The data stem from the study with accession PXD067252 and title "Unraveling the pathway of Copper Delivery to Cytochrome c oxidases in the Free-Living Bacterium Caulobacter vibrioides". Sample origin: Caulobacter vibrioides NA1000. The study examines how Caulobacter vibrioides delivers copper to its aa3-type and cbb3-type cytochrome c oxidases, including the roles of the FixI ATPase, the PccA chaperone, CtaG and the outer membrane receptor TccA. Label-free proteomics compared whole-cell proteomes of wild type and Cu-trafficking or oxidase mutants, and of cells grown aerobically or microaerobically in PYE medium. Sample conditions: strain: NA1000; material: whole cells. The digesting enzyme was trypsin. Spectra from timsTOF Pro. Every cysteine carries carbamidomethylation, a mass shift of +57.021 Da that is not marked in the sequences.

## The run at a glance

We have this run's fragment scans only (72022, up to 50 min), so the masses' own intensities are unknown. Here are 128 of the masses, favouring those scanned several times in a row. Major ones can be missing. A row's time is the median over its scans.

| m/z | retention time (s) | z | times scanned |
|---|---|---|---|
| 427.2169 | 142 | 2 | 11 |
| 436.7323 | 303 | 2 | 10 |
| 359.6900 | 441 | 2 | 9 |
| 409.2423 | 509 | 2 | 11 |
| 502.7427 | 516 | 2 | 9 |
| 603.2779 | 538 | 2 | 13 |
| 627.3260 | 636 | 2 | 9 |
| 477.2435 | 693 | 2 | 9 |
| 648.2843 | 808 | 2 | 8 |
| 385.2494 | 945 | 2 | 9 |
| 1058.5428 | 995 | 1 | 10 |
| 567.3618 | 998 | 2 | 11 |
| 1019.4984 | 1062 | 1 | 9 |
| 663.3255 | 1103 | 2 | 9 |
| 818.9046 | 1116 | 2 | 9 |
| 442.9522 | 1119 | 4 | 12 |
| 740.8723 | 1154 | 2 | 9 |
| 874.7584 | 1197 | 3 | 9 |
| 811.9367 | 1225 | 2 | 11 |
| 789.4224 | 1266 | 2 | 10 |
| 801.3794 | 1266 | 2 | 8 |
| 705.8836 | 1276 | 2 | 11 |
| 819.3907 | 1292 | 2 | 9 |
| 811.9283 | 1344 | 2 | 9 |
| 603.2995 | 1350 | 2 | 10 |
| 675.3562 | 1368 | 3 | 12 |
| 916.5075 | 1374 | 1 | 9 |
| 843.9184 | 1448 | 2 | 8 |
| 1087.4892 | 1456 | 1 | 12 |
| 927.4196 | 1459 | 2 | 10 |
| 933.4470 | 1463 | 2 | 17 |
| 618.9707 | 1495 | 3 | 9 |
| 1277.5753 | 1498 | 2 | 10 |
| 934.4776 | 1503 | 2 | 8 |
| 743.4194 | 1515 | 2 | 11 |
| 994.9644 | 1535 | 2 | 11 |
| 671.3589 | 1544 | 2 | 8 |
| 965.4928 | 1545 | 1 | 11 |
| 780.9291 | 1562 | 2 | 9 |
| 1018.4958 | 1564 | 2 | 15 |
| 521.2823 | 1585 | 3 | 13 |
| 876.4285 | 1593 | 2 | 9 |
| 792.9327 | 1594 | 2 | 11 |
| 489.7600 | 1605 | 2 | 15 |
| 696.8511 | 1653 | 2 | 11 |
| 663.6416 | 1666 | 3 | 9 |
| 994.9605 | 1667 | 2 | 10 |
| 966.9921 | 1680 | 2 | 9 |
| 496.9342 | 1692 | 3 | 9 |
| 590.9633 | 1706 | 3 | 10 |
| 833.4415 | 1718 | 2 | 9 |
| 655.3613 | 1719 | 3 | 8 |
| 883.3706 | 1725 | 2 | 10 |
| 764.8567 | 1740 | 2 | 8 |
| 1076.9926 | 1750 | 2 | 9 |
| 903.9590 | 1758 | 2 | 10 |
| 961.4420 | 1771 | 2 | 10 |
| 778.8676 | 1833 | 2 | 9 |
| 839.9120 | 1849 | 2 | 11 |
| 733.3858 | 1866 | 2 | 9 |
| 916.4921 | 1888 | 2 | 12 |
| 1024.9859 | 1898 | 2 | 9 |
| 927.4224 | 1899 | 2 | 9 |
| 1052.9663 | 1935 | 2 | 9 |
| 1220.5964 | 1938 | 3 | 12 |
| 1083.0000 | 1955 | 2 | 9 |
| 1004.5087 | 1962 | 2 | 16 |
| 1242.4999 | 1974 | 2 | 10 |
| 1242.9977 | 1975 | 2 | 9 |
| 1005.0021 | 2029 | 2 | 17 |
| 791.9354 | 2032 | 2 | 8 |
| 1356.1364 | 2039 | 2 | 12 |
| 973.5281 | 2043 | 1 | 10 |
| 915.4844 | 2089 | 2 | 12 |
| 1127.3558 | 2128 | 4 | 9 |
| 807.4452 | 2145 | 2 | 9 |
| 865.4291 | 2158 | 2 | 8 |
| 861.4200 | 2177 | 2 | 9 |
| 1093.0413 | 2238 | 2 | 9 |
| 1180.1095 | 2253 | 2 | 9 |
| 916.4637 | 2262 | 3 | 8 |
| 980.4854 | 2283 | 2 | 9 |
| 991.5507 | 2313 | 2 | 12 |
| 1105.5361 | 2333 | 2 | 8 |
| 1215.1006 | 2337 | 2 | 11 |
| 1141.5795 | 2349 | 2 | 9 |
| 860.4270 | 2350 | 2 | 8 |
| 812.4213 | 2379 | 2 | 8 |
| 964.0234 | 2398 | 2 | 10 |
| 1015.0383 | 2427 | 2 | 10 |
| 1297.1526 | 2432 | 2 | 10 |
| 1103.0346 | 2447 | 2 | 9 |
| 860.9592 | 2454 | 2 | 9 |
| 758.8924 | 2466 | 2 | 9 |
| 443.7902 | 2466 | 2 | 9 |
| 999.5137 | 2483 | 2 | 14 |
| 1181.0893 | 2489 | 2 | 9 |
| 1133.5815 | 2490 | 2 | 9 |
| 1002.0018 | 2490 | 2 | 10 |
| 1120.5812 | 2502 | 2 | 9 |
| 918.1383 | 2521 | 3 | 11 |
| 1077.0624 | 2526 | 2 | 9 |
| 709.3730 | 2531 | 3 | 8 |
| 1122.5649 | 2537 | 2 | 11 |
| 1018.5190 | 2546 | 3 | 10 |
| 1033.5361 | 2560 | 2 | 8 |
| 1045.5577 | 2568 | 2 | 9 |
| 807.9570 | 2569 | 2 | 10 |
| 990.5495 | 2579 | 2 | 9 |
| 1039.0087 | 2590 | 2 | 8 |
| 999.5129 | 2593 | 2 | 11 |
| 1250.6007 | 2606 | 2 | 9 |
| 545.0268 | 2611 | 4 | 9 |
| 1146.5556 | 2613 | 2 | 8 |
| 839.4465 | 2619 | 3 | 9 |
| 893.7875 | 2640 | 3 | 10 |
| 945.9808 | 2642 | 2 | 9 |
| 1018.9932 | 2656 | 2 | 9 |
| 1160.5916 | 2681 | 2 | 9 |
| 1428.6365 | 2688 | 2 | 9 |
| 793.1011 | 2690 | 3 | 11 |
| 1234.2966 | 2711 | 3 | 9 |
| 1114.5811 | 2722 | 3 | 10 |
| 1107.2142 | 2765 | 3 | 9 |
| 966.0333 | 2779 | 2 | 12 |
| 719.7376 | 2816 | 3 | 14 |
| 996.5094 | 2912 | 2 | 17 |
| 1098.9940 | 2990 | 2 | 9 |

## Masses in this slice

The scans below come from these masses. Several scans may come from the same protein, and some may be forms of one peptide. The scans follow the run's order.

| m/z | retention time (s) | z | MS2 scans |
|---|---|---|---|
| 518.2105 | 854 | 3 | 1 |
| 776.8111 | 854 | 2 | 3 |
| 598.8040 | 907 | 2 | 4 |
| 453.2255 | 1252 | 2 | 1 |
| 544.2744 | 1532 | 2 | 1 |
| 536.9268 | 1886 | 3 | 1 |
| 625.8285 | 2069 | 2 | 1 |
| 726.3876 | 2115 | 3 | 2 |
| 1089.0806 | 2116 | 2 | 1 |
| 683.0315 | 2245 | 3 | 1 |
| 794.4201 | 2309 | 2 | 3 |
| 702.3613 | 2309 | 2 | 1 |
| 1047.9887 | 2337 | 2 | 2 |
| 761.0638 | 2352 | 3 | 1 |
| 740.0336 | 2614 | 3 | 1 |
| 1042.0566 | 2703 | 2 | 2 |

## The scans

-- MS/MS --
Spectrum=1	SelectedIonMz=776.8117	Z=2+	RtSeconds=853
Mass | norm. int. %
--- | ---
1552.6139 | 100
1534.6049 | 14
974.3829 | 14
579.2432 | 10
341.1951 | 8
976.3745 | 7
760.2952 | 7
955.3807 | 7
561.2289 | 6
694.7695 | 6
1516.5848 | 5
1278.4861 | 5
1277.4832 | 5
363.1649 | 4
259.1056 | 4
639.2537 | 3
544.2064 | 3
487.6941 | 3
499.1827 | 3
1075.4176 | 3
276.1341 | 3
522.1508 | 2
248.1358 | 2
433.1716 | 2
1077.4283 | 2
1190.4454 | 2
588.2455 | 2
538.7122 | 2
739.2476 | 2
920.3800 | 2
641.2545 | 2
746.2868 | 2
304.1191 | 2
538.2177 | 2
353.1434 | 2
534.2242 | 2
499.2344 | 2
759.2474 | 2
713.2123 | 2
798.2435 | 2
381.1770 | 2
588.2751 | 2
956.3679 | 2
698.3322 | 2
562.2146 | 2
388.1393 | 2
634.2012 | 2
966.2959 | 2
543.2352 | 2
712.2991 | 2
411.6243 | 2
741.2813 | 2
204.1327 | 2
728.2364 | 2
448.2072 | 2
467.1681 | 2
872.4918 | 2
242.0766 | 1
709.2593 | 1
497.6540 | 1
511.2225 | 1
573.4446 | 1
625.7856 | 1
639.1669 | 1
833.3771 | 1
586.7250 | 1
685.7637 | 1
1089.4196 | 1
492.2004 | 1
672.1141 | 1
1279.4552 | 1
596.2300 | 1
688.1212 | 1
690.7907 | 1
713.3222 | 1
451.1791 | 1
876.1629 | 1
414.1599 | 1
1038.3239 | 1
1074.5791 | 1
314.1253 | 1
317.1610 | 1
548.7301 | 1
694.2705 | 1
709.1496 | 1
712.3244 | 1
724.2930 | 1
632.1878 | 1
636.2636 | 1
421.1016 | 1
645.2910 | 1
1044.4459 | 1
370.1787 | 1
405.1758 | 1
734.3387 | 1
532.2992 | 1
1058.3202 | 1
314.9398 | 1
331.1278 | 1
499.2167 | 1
Sequence: FQSDTPCESCHGK
ID confidence: secure, 99%
Lower-ranked matches: none
Protein: UvrABC system protein A (uvrA, A0A0H3CB72)
Annotated peaks: 204.1327 y2 +GK, 341.1951 y3 +H, 588.2455 y5 +SC, 974.3829 y8 +PCE, 487.6941 y8^2, 1075.4176 y9 +T, 538.2177 y9^2, 1190.4454 y10 +D, 1277.4832 y11 +S, 639.2537 y11^2, 276.1341 b2 +FQ, 363.1649 b3 +S, 579.2432 b5 +DT, 956.3679 y8-H2O, 586.7250 y10-H2O^2, 694.2705 y12-H2O^2, 694.7695 y12-NH3^2, 259.1056 b2-NH3, 561.2289 b5-H2O, 562.2146 b5-NH3, 248.1358 a2, 1552.6139 p, 1278.4861 y11+i

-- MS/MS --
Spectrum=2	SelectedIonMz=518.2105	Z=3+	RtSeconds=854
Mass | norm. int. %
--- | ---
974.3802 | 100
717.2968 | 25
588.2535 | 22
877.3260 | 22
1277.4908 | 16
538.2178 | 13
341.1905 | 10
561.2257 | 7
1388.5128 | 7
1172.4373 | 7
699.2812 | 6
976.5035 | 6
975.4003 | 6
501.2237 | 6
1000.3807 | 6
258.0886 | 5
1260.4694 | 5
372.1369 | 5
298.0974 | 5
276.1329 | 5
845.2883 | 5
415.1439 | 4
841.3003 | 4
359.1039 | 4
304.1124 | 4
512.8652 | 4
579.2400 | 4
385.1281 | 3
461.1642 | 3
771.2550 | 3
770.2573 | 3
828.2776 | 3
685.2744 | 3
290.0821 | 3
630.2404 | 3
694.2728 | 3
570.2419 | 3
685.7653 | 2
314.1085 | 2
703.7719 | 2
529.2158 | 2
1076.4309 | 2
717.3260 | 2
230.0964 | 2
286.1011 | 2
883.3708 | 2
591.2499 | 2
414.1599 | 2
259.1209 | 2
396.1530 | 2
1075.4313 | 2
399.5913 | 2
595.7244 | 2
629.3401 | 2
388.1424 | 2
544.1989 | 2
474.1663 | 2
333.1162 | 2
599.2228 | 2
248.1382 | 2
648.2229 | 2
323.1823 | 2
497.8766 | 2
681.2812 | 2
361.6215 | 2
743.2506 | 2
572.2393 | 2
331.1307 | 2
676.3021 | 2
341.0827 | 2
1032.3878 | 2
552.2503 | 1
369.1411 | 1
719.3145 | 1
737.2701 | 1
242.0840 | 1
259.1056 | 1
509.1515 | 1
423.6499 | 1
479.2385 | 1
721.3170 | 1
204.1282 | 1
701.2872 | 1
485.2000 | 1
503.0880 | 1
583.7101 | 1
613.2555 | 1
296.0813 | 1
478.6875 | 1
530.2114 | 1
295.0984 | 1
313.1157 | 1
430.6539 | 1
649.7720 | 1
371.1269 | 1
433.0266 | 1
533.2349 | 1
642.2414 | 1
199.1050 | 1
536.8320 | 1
Same neutral mass as scan 1, in a different charge state and at about the same time. Shared peaks include that scan's b2, b5, y3, y5, y8, y9, y9^2 and y11.
Sequence: FQSDTPCESCHGK
ID confidence: secure, 99%
Lower-ranked matches: none
Protein: UvrABC system protein A (uvrA, A0A0H3CB72)
Annotated peaks: 341.1905 y3 +HGK, 501.2237 y4 +C, 588.2535 y5 +S, 717.2968 y6 +E, 877.3260 y7 +C, 974.3802 y8 +P, 1075.4313 y9 +T, 538.2178 y9^2, 595.7244 y10^2 +D, 1277.4908 y11 +S, 276.1329 b2 +FQ, 579.2400 b5 +SDT, 676.3021 b6 +P, 323.1823 y3-H2O, 570.2419 y5-H2O, 699.2812 y6-H2O, 430.6539 y7-NH3^2, 478.6875 y8-H2O^2, 529.2158 y9-H2O^2, 1172.4373 y10-H2O, 1260.4694 y11-NH3, 630.2404 y11-H2O^2, 694.2728 y12-H2O^2, 259.1056 b2-NH3, 461.1642 b4-NH3, 561.2257 b5-H2O, 1388.5128 b12-H2O, 248.1382 a2, 230.0964 int. PC-CO, 258.0886 int. PC, 286.1011 int. SDT-H2O, 290.0821 int. CE, 298.0974 int. CH, 304.1124 int. SDT, 385.1281 int. SCH, 474.1663 int. DTPC, 771.2550 int. PCESCH, 1076.4309 y9+i

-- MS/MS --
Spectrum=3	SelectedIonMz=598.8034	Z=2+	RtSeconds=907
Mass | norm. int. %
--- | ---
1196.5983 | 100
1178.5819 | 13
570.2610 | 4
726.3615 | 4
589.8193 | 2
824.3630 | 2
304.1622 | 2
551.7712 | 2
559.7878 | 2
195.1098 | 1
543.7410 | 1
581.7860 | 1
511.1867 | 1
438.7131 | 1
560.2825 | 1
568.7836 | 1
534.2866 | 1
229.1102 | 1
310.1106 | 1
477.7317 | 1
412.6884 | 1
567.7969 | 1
Sequence: ELLDRHEER
ID confidence: probable, 90%
Lower-ranked matches: none
Protein: UvrABC system protein A (uvrA, A0A0H3CB72)
Annotated peaks: 304.1622 y2 +ER, 570.2610 y4 +HE, 726.3615 y5 +R, 477.7317 y7^2 +LD, 534.2866 y8^2 +L, 824.3630 y6-NH3, 412.6884 y6-NH3^2, 438.7131 b7-NH3^2, 1196.5983 p

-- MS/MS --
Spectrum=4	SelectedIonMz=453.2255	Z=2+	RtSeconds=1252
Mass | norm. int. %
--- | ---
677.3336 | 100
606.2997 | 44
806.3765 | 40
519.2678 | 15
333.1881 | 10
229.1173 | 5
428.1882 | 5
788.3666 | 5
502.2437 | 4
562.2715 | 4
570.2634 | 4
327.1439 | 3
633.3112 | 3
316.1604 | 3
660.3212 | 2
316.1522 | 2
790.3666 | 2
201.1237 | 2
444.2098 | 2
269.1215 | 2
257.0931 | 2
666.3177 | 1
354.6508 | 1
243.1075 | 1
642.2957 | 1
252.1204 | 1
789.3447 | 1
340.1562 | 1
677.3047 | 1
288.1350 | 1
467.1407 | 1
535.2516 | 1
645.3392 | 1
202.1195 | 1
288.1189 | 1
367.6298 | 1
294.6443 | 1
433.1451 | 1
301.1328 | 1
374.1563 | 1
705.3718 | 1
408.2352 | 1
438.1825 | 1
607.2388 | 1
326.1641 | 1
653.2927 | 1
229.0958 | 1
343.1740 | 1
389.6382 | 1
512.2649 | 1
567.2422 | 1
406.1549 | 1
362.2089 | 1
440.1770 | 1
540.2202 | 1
Sequence: VEASWTGR
ID confidence: secure, 99%
Lower-ranked matches: none
Protein: UvrABC system protein A (uvrA, A0A0H3CB72)
Annotated peaks: 333.1881 y3 +TGR, 519.2678 y4 +W, 606.2997 y5 +S, 677.3336 y6 +A, 806.3765 y7 +E, 229.1173 b2 +VE, 316.1604 y3-NH3, 502.2437 y4-NH3, 294.6443 y5-H2O^2, 788.3666 y7-H2O, 789.3447 y7-NH3, 201.1237 a2, 288.1189 int. EAS, 288.1350 int. WT

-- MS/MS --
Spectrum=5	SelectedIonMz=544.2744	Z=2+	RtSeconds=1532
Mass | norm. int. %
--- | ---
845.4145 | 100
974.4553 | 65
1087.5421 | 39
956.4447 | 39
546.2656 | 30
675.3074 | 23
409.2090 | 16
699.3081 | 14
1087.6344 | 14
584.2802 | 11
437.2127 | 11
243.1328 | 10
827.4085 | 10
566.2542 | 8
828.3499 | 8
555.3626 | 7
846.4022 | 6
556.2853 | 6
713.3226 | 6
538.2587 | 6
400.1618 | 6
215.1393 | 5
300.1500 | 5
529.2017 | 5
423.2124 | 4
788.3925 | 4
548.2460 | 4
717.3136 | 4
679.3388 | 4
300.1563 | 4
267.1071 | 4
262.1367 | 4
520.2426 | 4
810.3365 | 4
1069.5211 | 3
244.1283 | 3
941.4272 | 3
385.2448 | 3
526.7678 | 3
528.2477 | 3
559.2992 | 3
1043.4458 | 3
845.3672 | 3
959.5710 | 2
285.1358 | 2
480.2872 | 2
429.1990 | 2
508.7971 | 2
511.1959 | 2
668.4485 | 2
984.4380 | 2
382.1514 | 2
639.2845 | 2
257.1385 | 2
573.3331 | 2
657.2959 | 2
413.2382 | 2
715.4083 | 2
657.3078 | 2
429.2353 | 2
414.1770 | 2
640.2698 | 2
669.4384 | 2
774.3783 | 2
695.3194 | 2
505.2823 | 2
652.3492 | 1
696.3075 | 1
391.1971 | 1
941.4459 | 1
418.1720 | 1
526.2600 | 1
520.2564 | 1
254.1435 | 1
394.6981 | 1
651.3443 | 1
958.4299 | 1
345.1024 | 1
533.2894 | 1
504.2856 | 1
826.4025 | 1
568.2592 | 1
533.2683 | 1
Sequence: IEGLEHFDK
ID confidence: secure, 99%
Lower-ranked matches: none
Protein: UvrABC system protein A (uvrA, A0A0H3CB72)
Annotated peaks: 262.1367 y2 +DK, 409.2090 y3 +F, 546.2656 y4 +H, 675.3074 y5 +E, 788.3925 y6 +L, 394.6981 y6^2, 845.4145 y7 +G, 423.2124 y7^2, 974.4553 y8 +E, 243.1328 b2 +IE, 300.1563 b3 +G, 413.2382 b4 +L, 679.3388 b6 +EH, 826.4025 b7 +F, 941.4272 b8 +D, 244.1283 y2-H2O, 391.1971 y3-H2O, 528.2477 y4-H2O, 657.2959 y5-H2O, 827.4085 y7-H2O, 956.4447 y8-H2O, 215.1393 a2, 385.2448 a4, 651.3443 a6, 1087.5421 p, 257.1385 int. HF-CO, 267.1071 int. EH, 285.1358 int. HF, 400.1618 int. HFD, 414.1770 int. EHF, 429.1990 int. EGLE, 437.2127 int. GLEH, 529.2017 int. EHFD

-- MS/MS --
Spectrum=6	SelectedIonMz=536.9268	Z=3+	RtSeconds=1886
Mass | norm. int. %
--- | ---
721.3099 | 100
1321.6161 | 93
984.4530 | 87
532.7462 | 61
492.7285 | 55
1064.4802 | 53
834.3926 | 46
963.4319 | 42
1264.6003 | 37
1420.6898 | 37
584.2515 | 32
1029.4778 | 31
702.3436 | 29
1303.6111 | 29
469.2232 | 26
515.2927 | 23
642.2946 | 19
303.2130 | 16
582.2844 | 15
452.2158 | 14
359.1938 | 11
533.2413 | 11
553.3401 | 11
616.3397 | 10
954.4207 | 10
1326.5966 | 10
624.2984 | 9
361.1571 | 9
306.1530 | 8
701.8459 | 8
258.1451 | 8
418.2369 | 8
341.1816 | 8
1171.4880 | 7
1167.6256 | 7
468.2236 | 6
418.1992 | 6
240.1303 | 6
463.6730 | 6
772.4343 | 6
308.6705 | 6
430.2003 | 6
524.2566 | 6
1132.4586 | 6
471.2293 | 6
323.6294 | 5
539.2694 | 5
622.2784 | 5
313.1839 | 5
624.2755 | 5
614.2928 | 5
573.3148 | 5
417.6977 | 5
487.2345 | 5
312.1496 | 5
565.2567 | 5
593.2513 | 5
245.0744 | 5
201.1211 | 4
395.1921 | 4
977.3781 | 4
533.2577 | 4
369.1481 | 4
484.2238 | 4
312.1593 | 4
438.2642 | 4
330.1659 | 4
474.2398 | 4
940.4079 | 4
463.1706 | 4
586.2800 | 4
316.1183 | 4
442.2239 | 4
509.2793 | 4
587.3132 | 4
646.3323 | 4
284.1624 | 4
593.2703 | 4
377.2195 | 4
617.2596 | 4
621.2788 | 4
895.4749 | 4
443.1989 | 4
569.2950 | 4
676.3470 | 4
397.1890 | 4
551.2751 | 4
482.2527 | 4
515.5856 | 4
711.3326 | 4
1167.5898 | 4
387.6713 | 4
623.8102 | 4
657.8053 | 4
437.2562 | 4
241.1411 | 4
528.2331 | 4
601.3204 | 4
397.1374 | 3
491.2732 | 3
Sequence: STVGTVTEIHDYMR
ID confidence: secure, 99%
Lower-ranked matches: none
Protein: UvrABC system protein A (uvrA, A0A0H3CB72)
Annotated peaks: 469.2232 y3 +YMR, 584.2515 y4 +D, 721.3099 y5 +H, 361.1571 y5^2, 834.3926 y6 +I, 417.6977 y6^2, 963.4319 y7 +E, 1064.4802 y8 +T, 532.7462 y8^2, 582.2844 y9^2 +V, 1264.6003 y10 +T, 1321.6161 y11 +G, 1420.6898 y12 +V, 646.3323 b7, 1303.6111 b12, 624.2984 y10-NH3^2, 701.8459 y12-H2O^2, 702.3436 y12-NH3^2, 258.1451 int. TVG, 330.1659 int. VTE, 359.1938 int. TVGT

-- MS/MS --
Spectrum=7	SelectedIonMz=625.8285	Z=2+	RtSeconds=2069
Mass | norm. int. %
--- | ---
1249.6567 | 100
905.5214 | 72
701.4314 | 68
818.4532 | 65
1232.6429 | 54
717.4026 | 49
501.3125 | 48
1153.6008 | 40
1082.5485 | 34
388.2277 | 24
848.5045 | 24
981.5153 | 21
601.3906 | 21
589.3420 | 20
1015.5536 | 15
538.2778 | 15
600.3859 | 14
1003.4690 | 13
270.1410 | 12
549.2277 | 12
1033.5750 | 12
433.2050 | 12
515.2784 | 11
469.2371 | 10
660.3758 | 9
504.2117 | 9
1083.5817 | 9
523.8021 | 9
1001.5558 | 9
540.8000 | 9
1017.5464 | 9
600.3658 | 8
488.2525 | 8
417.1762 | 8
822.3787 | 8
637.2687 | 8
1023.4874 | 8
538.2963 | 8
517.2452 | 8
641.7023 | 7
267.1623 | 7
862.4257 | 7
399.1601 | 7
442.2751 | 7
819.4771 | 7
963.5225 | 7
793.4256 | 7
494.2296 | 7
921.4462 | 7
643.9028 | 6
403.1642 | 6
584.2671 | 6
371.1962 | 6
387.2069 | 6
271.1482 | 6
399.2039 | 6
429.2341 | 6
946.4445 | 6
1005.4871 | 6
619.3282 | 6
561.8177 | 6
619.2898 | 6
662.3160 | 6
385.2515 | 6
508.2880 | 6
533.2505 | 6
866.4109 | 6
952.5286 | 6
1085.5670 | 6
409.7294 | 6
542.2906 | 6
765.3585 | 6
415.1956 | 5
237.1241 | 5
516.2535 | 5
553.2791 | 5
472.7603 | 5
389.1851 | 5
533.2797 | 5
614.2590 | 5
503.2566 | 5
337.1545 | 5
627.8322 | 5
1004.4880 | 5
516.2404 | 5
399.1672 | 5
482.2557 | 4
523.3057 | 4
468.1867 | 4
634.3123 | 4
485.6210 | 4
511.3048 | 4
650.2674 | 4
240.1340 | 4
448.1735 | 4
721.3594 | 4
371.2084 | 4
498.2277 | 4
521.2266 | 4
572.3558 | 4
Sequence: PATYTGAFGPIR
ID confidence: secure, 99%
Lower-ranked matches: none
Protein: UvrABC system protein A (uvrA, A0A0H3CB72)
Annotated peaks: 385.2515 y3 +PIR, 442.2751 y4 +G, 589.3420 y5 +F, 660.3758 y6 +A, 717.4026 y7 +G, 818.4532 y8 +T, 409.7294 y8^2, 981.5153 y9 +Y, 1082.5485 y10 +T, 1153.6008 y11 +A, 270.1410 b3 +PAT, 433.2050 b4 +Y, 662.3160 b7 +TGA, 866.4109 b9 +FG, 963.5225 y9-H2O, 482.2557 y9-H2O^2, 533.2797 y10-NH3^2, 415.1956 b4-H2O, 516.2404 b5-H2O

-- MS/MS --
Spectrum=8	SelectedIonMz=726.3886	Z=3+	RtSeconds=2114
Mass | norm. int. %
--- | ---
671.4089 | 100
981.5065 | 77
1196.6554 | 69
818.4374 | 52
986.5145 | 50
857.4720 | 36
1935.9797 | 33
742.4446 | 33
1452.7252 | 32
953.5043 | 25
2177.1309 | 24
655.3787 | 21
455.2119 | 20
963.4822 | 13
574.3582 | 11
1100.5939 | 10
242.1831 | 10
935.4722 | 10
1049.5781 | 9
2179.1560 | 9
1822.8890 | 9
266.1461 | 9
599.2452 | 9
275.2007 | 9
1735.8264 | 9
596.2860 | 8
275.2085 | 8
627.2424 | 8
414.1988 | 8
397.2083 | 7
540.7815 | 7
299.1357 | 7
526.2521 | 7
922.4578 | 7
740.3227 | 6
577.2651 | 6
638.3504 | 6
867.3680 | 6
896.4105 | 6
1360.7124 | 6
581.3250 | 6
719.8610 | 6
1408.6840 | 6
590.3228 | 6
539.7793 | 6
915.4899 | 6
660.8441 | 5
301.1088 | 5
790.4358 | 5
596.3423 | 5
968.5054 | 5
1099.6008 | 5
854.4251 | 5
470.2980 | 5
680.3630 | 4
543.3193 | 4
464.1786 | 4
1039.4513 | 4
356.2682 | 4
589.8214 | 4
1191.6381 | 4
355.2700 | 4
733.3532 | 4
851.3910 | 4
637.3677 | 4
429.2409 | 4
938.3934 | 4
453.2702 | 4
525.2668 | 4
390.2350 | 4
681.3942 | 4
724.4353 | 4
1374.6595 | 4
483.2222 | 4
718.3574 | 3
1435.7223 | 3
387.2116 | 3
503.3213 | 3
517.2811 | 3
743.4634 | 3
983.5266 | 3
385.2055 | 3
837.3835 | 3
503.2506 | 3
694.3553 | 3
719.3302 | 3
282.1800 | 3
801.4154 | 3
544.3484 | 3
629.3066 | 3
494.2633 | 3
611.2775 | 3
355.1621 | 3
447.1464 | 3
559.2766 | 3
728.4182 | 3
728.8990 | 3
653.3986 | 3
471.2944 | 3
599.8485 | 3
Sequence: LKIDGQYYPIEDAPALDKK
ID confidence: secure, 99%
Lower-ranked matches: none
Protein: UvrABC system protein A (uvrA, A0A0H3CB72)
Annotated peaks: 275.2085 y2 +KK, 390.2350 y3 +D, 503.3213 y4 +L, 574.3582 y5 +A, 671.4089 y6 +P, 742.4446 y7 +A, 857.4720 y8 +D, 429.2409 y8^2, 986.5145 y9 +E, 1099.6008 y10 +I, 1196.6554 y11 +P, 680.3630 y12^2 +Y, 854.4251 y15^2 +GQY, 1822.8890 y16 +D, 1935.9797 y17 +I, 242.1831 b2 +LK, 355.2700 b3 +I, 470.2980 b4 +D, 655.3787 b6 +GQ, 818.4374 b7 +Y, 981.5065 b8 +Y, 539.7793 b9^2 +P, 1191.6381 b10 +I, 660.8441 b11^2 +E, 1435.7223 b12 +D, 718.3574 b12^2, 653.3986 y6-H2O, 724.4353 y7-H2O, 589.8214 y11-H2O^2, 590.3228 y11-NH3^2, 453.2702 b4-NH3, 637.3677 b6-H2O, 638.3504 b6-NH3, 801.4154 b7-NH3, 963.4822 b8-H2O, 953.5043 a8, 282.1800 int. PAL, 355.1621 int. DAPA, 397.2083 int. PALD, 414.1988 int. IDGQ, 455.2119 int. PIED, 464.1786 int. DGQY, 503.2506 int. YPIE, 526.2521 int. PIEDA

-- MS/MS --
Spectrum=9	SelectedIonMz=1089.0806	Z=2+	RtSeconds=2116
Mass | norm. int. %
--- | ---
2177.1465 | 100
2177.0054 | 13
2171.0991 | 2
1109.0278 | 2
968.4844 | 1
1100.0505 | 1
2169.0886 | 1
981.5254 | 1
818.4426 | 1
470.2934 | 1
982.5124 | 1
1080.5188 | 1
Sequence: LKIDGQYYPIEDAPALDKK
ID confidence: uncertain, 60%
Lower-ranked matches: none
Protein: UvrABC system protein A (uvrA, A0A0H3CB72), if the peptide is right
Annotated peaks: 968.4844 y17^2, 470.2934 b4, 818.4426 b7 +GQY, 2177.1465 p

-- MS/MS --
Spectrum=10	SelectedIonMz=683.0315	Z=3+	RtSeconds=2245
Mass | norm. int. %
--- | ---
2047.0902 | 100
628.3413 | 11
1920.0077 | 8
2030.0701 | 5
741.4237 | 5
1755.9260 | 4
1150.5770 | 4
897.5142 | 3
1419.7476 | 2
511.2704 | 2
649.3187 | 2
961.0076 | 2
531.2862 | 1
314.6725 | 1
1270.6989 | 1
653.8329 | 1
Sequence: KYEVEKPFEGVLPNLER
ID confidence: secure, 99%
Lower-ranked matches: none
Protein: UvrABC system protein A (uvrA, A0A0H3CB72)
Annotated peaks: 531.2862 y4, 628.3413 y5 +P, 314.6725 y5^2, 741.4237 y6 +L, 897.5142 y8 +GV, 1755.9260 y15, 649.3187 b5, 511.2704 b8^2 +KPF, 1150.5770 b9 +E, 653.8329 b11^2 +GV, 1419.7476 b12 +L, 2047.0902 p

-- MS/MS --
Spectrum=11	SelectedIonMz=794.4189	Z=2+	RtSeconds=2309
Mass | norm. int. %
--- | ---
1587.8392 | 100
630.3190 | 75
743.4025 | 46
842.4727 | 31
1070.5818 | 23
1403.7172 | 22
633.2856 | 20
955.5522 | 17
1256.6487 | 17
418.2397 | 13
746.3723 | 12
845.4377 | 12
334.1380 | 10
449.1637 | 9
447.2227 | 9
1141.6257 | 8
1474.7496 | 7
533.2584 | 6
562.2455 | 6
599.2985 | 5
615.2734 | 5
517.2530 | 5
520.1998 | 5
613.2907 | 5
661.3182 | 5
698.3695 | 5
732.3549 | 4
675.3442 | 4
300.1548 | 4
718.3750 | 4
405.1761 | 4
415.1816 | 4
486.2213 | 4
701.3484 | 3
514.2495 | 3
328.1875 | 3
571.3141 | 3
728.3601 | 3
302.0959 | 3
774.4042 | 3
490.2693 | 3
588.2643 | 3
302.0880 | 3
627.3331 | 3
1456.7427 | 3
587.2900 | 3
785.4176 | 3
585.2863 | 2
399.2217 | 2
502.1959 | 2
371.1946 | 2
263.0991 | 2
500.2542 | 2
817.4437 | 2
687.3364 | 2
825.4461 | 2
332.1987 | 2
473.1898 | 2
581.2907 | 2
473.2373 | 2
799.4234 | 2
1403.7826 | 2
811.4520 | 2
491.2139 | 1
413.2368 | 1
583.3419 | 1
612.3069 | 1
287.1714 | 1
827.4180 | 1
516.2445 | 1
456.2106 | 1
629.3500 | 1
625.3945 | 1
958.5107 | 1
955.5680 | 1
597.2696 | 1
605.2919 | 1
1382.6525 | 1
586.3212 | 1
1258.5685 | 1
Sequence: LAFDADLVIPDKDR
ID confidence: secure, 99%
Lower-ranked matches: none
Protein: UvrABC system protein A (uvrA, A0A0H3CB72)
Annotated peaks: 418.2397 y3 +KDR, 630.3190 y5 +PD, 743.4025 y6 +I, 842.4727 y7 +V, 955.5522 y8 +L, 1070.5818 y9 +D, 1141.6257 y10 +A, 571.3141 y10^2, 1256.6487 y11 +D, 1403.7172 y12 +F, 1474.7496 y13 +A, 332.1987 b3 +LAF, 447.2227 b4 +D, 633.2856 b6 +AD, 746.3723 b7 +L, 845.4377 b8 +V, 958.5107 b9 +I, 516.2445 y4-NH3, 612.3069 y5-H2O, 613.2907 y5-NH3, 825.4461 y7-NH3, 1456.7427 y13-H2O, 500.2542 b5-H2O, 615.2734 b6-H2O, 728.3601 b7-H2O, 827.4180 b8-H2O, 698.3695 b13-H2O^2, 605.2919 a6, 718.3750 a7, 817.4437 a8, 785.4176 p-H2O^2, 1587.8392 p, 300.1548 int. ADL, 302.0959 int. DAD, 328.1875 int. DLV, 334.1380 int. AFD, 399.2217 int. ADLV, 405.1761 int. AFDA, 415.1816 int. DADL, 449.1637 int. FDAD, 456.2106 int. PDKD

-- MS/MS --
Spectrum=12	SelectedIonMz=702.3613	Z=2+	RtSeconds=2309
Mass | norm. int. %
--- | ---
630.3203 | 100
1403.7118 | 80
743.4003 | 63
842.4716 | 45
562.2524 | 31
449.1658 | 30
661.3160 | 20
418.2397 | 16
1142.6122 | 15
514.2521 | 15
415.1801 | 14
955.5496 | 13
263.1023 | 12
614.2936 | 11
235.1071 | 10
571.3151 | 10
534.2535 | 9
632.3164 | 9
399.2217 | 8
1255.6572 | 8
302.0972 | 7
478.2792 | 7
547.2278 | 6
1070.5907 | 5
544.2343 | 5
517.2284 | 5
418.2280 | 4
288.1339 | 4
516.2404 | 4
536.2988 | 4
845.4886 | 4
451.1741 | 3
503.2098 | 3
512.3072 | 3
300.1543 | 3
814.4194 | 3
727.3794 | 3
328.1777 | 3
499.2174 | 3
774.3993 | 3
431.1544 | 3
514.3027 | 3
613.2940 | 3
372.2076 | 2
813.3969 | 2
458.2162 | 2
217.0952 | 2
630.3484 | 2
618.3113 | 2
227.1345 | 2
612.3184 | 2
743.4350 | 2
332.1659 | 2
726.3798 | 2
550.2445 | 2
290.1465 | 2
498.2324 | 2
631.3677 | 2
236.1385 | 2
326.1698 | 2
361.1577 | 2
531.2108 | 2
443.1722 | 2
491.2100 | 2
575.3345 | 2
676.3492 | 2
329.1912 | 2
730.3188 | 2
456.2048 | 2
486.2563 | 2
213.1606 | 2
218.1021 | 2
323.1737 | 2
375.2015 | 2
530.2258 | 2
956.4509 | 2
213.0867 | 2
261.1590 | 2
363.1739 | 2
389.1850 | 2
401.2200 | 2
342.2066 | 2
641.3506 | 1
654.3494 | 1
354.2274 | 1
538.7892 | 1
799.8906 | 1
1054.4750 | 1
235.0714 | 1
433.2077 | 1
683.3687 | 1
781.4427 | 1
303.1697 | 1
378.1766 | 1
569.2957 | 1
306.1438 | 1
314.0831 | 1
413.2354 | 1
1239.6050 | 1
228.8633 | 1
Compared with scan 11, the neutral mass is about 184.12 Da lighter. Shared peaks include that scan's y3, y5, y6, y7, y8, y9 and y10^2. Moved by the same mass: that scan's b4 to 263.1023 (b2 here), b6 to 449.1658 (b4 here), b7 to 562.2524 (b5 here), b8 to 661.3160 (b6 here), b9 to 774.3993 (b7 here).
Sequence: FDADLVIPDKDR
ID confidence: secure, 99%
Lower-ranked matches: none
Protein: UvrABC system protein A (uvrA, A0A0H3CB72)
Annotated peaks: 290.1465 y2 +DR, 418.2397 y3 +K, 630.3203 y5 +PD, 743.4003 y6 +I, 372.2076 y6^2, 842.4716 y7 +V, 955.5496 y8 +L, 478.2792 y8^2, 1070.5907 y9 +D, 571.3151 y10^2 +A, 263.1023 b2 +FD, 449.1658 b4 +AD, 562.2524 b5 +L, 661.3160 b6 +V, 774.3993 b7 +I, 401.2200 y3-NH3, 516.2404 y4-NH3, 612.3184 y5-H2O, 613.2940 y5-NH3, 726.3798 y6-NH3, 1239.6050 y11-NH3, 431.1544 b4-H2O, 544.2343 b5-H2O, 235.1071 a2, 306.1438 a3, 534.2535 a5, 1403.7118 p, 213.0867 int. PD, 213.1606 int. LV, 300.1543 int. ADL, 302.0972 int. DAD, 326.1698 int. IPD, 399.2217 int. ADLV, 415.1801 int. DADL, 456.2048 int. PDKD

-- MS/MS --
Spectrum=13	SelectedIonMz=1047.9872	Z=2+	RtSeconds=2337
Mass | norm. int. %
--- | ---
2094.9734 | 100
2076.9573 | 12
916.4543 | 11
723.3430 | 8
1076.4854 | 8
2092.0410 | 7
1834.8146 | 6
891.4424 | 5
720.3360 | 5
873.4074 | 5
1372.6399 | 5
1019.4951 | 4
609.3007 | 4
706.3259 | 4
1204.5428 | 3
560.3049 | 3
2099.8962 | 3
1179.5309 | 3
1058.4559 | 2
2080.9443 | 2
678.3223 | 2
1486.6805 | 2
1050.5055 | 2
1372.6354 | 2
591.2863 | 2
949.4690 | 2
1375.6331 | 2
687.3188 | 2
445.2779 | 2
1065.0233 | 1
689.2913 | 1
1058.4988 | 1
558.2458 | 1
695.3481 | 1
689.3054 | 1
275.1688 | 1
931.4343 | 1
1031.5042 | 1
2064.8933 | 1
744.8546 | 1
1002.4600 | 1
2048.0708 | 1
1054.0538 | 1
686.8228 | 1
Sequence: LFSFNNPAGACPVCDGLGAK
ID confidence: secure, 99%
Lower-ranked matches: none
Protein: UvrABC system protein A (uvrA, A0A0H3CB72)
Annotated peaks: 275.1688 y3 +GAK, 445.2779 y5 +GL, 560.3049 y6 +D, 720.3360 y7 +C, 916.4543 y9 +PV, 1076.4854 y10 +C, 1204.5428 y12 +GA, 1372.6354 y14 +PA, 686.8228 y14^2, 1486.6805 y15 +N, 1834.8146 y18 +SFN, 609.3007 b5, 723.3430 b6 +N, 891.4424 b8 +PA, 1019.4951 b10 +GA, 1179.5309 b11 +C, 1375.6331 b13 +PV, 591.2863 b5-H2O, 706.3259 b6-NH3, 931.4343 b9-NH3, 1002.4600 b10-NH3, 695.3481 a6, 2094.9734 p, 687.3188 y14^2+i

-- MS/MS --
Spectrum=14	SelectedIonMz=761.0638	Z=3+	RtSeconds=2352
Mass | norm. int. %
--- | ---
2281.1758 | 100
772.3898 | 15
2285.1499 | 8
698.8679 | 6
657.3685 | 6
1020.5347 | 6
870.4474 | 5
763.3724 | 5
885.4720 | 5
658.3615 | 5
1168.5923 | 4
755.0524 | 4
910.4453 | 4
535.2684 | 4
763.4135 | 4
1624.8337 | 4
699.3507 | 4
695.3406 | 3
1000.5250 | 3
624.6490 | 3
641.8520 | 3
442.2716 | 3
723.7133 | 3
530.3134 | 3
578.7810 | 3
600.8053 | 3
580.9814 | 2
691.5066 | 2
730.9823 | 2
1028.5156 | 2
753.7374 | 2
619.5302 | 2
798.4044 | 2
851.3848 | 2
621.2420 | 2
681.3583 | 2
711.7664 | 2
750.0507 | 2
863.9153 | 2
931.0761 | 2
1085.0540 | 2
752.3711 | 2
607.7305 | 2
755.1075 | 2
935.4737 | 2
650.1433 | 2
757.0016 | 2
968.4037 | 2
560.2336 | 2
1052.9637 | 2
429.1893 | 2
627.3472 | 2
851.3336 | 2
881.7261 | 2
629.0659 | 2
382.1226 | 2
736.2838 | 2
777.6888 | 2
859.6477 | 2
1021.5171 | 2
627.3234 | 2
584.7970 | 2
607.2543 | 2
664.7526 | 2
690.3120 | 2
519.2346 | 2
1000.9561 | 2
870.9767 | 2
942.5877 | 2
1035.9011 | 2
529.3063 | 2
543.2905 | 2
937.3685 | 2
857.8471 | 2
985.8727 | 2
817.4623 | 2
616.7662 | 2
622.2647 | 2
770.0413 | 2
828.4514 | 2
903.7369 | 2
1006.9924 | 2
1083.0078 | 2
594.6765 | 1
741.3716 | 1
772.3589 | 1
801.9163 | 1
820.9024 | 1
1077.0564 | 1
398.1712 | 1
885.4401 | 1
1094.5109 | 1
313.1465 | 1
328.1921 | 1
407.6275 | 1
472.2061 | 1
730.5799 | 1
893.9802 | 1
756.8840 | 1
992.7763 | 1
Sequence: IEGLEHFDKVIDIDQSPIGR
ID confidence: secure, 99%
Lower-ranked matches: none
Protein: UvrABC system protein A (uvrA, A0A0H3CB72)
Annotated peaks: 442.2716 y4, 529.3063 y5 +S, 657.3685 y6 +Q, 772.3898 y7 +D, 885.4720 y8 +I, 1000.5250 y9 +D, 801.9163 y14^2, 870.4474 y15^2 +H, 535.2684 b9^2, 1168.5923 b10 +V, 584.7970 b10^2, 698.8679 b12^2 +ID, 1624.8337 b14 +ID, 328.1921 y3-NH3, 755.0524 p-H2O^3, 2281.1758 p

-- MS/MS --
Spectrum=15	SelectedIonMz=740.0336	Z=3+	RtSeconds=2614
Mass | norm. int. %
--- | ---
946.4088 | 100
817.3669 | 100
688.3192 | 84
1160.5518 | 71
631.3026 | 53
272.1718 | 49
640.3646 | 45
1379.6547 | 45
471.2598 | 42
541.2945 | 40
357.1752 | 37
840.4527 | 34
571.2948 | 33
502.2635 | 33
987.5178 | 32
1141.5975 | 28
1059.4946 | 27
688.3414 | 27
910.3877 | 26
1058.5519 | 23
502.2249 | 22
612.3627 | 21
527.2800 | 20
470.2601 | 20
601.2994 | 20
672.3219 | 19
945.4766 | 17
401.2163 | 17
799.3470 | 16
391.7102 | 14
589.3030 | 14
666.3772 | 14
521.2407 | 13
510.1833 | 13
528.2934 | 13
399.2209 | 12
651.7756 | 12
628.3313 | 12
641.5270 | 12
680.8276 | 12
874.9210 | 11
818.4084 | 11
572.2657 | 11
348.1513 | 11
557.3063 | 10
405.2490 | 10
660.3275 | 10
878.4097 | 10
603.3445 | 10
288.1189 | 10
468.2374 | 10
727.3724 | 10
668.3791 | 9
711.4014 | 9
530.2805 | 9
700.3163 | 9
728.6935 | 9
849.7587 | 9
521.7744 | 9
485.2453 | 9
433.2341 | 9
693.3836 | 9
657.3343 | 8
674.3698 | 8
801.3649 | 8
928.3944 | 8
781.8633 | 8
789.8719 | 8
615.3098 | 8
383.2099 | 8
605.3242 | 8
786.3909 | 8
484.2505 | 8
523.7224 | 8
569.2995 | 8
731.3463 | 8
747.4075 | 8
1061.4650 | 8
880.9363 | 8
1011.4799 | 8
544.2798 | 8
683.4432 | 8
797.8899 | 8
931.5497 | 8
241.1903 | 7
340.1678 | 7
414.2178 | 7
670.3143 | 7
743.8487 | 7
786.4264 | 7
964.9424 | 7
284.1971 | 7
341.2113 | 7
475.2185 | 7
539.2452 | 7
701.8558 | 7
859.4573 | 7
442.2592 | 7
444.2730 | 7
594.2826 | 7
Sequence: LADGLAVAEFATLEEGETEPR
ID confidence: secure, 99%
Lower-ranked matches: none
Protein: UvrABC system protein A (uvrA, A0A0H3CB72)
Annotated peaks: 272.1718 y2 +PR, 401.2163 y3 +E, 502.2635 y4 +T, 631.3026 y5 +E, 688.3192 y6 +G, 817.3669 y7 +E, 946.4088 y8 +E, 1059.4946 y9 +L, 1160.5518 y10 +T, 789.8719 y14^2, 874.9210 y16^2 +AV, 357.1752 b4, 470.2601 b5 +L, 541.2945 b6 +A, 640.3646 b7 +V, 711.4014 b8 +A, 840.4527 b9 +E, 987.5178 b10 +F, 1058.5519 b11 +A, 383.2099 y3-H2O, 484.2505 y4-H2O, 670.3143 y6-H2O, 799.3470 y7-H2O, 928.3944 y8-H2O, 521.2407 y9-H2O^2, 572.2657 y10-NH3^2, 680.8276 y12-H2O^2, 693.3836 b8-H2O, 1141.5975 b12-H2O, 284.1971 int. LAV, 288.1189 int. GET

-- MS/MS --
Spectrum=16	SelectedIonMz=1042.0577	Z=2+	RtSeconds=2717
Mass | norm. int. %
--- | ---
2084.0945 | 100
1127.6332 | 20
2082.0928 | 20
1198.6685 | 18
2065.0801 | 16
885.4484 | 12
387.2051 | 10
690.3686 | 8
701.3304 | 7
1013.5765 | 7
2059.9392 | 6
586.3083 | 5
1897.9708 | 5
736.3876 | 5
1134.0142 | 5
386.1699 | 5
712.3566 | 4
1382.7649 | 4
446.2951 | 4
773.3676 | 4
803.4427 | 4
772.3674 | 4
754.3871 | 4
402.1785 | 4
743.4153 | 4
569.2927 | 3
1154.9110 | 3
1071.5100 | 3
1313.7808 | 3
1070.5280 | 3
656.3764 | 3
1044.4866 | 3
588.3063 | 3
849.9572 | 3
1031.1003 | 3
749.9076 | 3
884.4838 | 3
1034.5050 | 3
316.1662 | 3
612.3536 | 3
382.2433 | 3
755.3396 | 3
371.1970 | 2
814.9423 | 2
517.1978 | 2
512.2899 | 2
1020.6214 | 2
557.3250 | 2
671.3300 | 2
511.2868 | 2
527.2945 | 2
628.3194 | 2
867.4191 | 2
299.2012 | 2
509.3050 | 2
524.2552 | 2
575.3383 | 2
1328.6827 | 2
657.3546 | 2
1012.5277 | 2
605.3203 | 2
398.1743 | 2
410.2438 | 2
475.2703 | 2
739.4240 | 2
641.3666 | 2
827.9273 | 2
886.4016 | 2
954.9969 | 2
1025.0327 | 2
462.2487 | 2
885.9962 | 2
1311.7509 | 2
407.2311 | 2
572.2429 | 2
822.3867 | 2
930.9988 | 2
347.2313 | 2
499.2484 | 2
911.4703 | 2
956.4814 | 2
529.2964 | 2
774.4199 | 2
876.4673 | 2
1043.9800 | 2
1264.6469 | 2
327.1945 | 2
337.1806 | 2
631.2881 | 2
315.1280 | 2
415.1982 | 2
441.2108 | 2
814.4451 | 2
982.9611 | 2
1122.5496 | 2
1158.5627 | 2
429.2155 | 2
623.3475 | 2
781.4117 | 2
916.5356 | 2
Sequence: no peptide assigned
A peptide near this m/z would explain some peaks: ALMAAQNAIANPLLDEVSLK (2+), giving 316.1662 b3, 347.2313 y3, 387.2051 b4, 446.2951 y4, 575.3383 y5, 690.3686 y6, 916.5356 y8, 1127.6332 y10, 1198.6685 y11, 1311.7509 y12

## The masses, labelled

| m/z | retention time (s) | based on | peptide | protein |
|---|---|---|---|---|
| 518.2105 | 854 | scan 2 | FQSDTPCESCHGK | uvrA |
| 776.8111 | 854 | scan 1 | FQSDTPCESCHGK | uvrA |
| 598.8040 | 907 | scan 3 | ELLDRHEER | uvrA |
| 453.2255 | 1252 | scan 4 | VEASWTGR | uvrA |
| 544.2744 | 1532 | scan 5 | IEGLEHFDK | uvrA |
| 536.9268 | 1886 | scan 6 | STVGTVTEIHDYMR | uvrA |
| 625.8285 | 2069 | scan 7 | PATYTGAFGPIR | uvrA |
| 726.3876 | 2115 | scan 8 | LKIDGQYYPIEDAPALDKK | uvrA |
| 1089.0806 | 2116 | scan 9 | LKIDGQYYPIEDAPALDKK (uncertain) | uvrA, if the peptide is right |
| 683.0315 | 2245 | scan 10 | KYEVEKPFEGVLPNLER | uvrA |
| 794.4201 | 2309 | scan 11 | LAFDADLVIPDKDR | uvrA |
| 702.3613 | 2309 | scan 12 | FDADLVIPDKDR | uvrA |
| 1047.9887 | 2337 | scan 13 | LFSFNNPAGACPVCDGLGAK | uvrA |
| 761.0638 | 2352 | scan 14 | IEGLEHFDKVIDIDQSPIGR | uvrA |
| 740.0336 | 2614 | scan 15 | LADGLAVAEFATLEEGETEPR | uvrA |
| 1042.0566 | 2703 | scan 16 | unlabelled | - |

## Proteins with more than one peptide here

- Scans 1, 2, 3, 4, 5, 6, 7, 8, 10, 11, 12, 13, 14 and 15: 13 peptides of UvrABC system protein A (uvrA, A0A0H3CB72). These scans cover residues 100-113, 181-199, 231-251, 275-308, 375-391, 408-420, 685-704, 710-721, 936-943 and 947-955 of its 968 residues. Scan 9 may belong here too.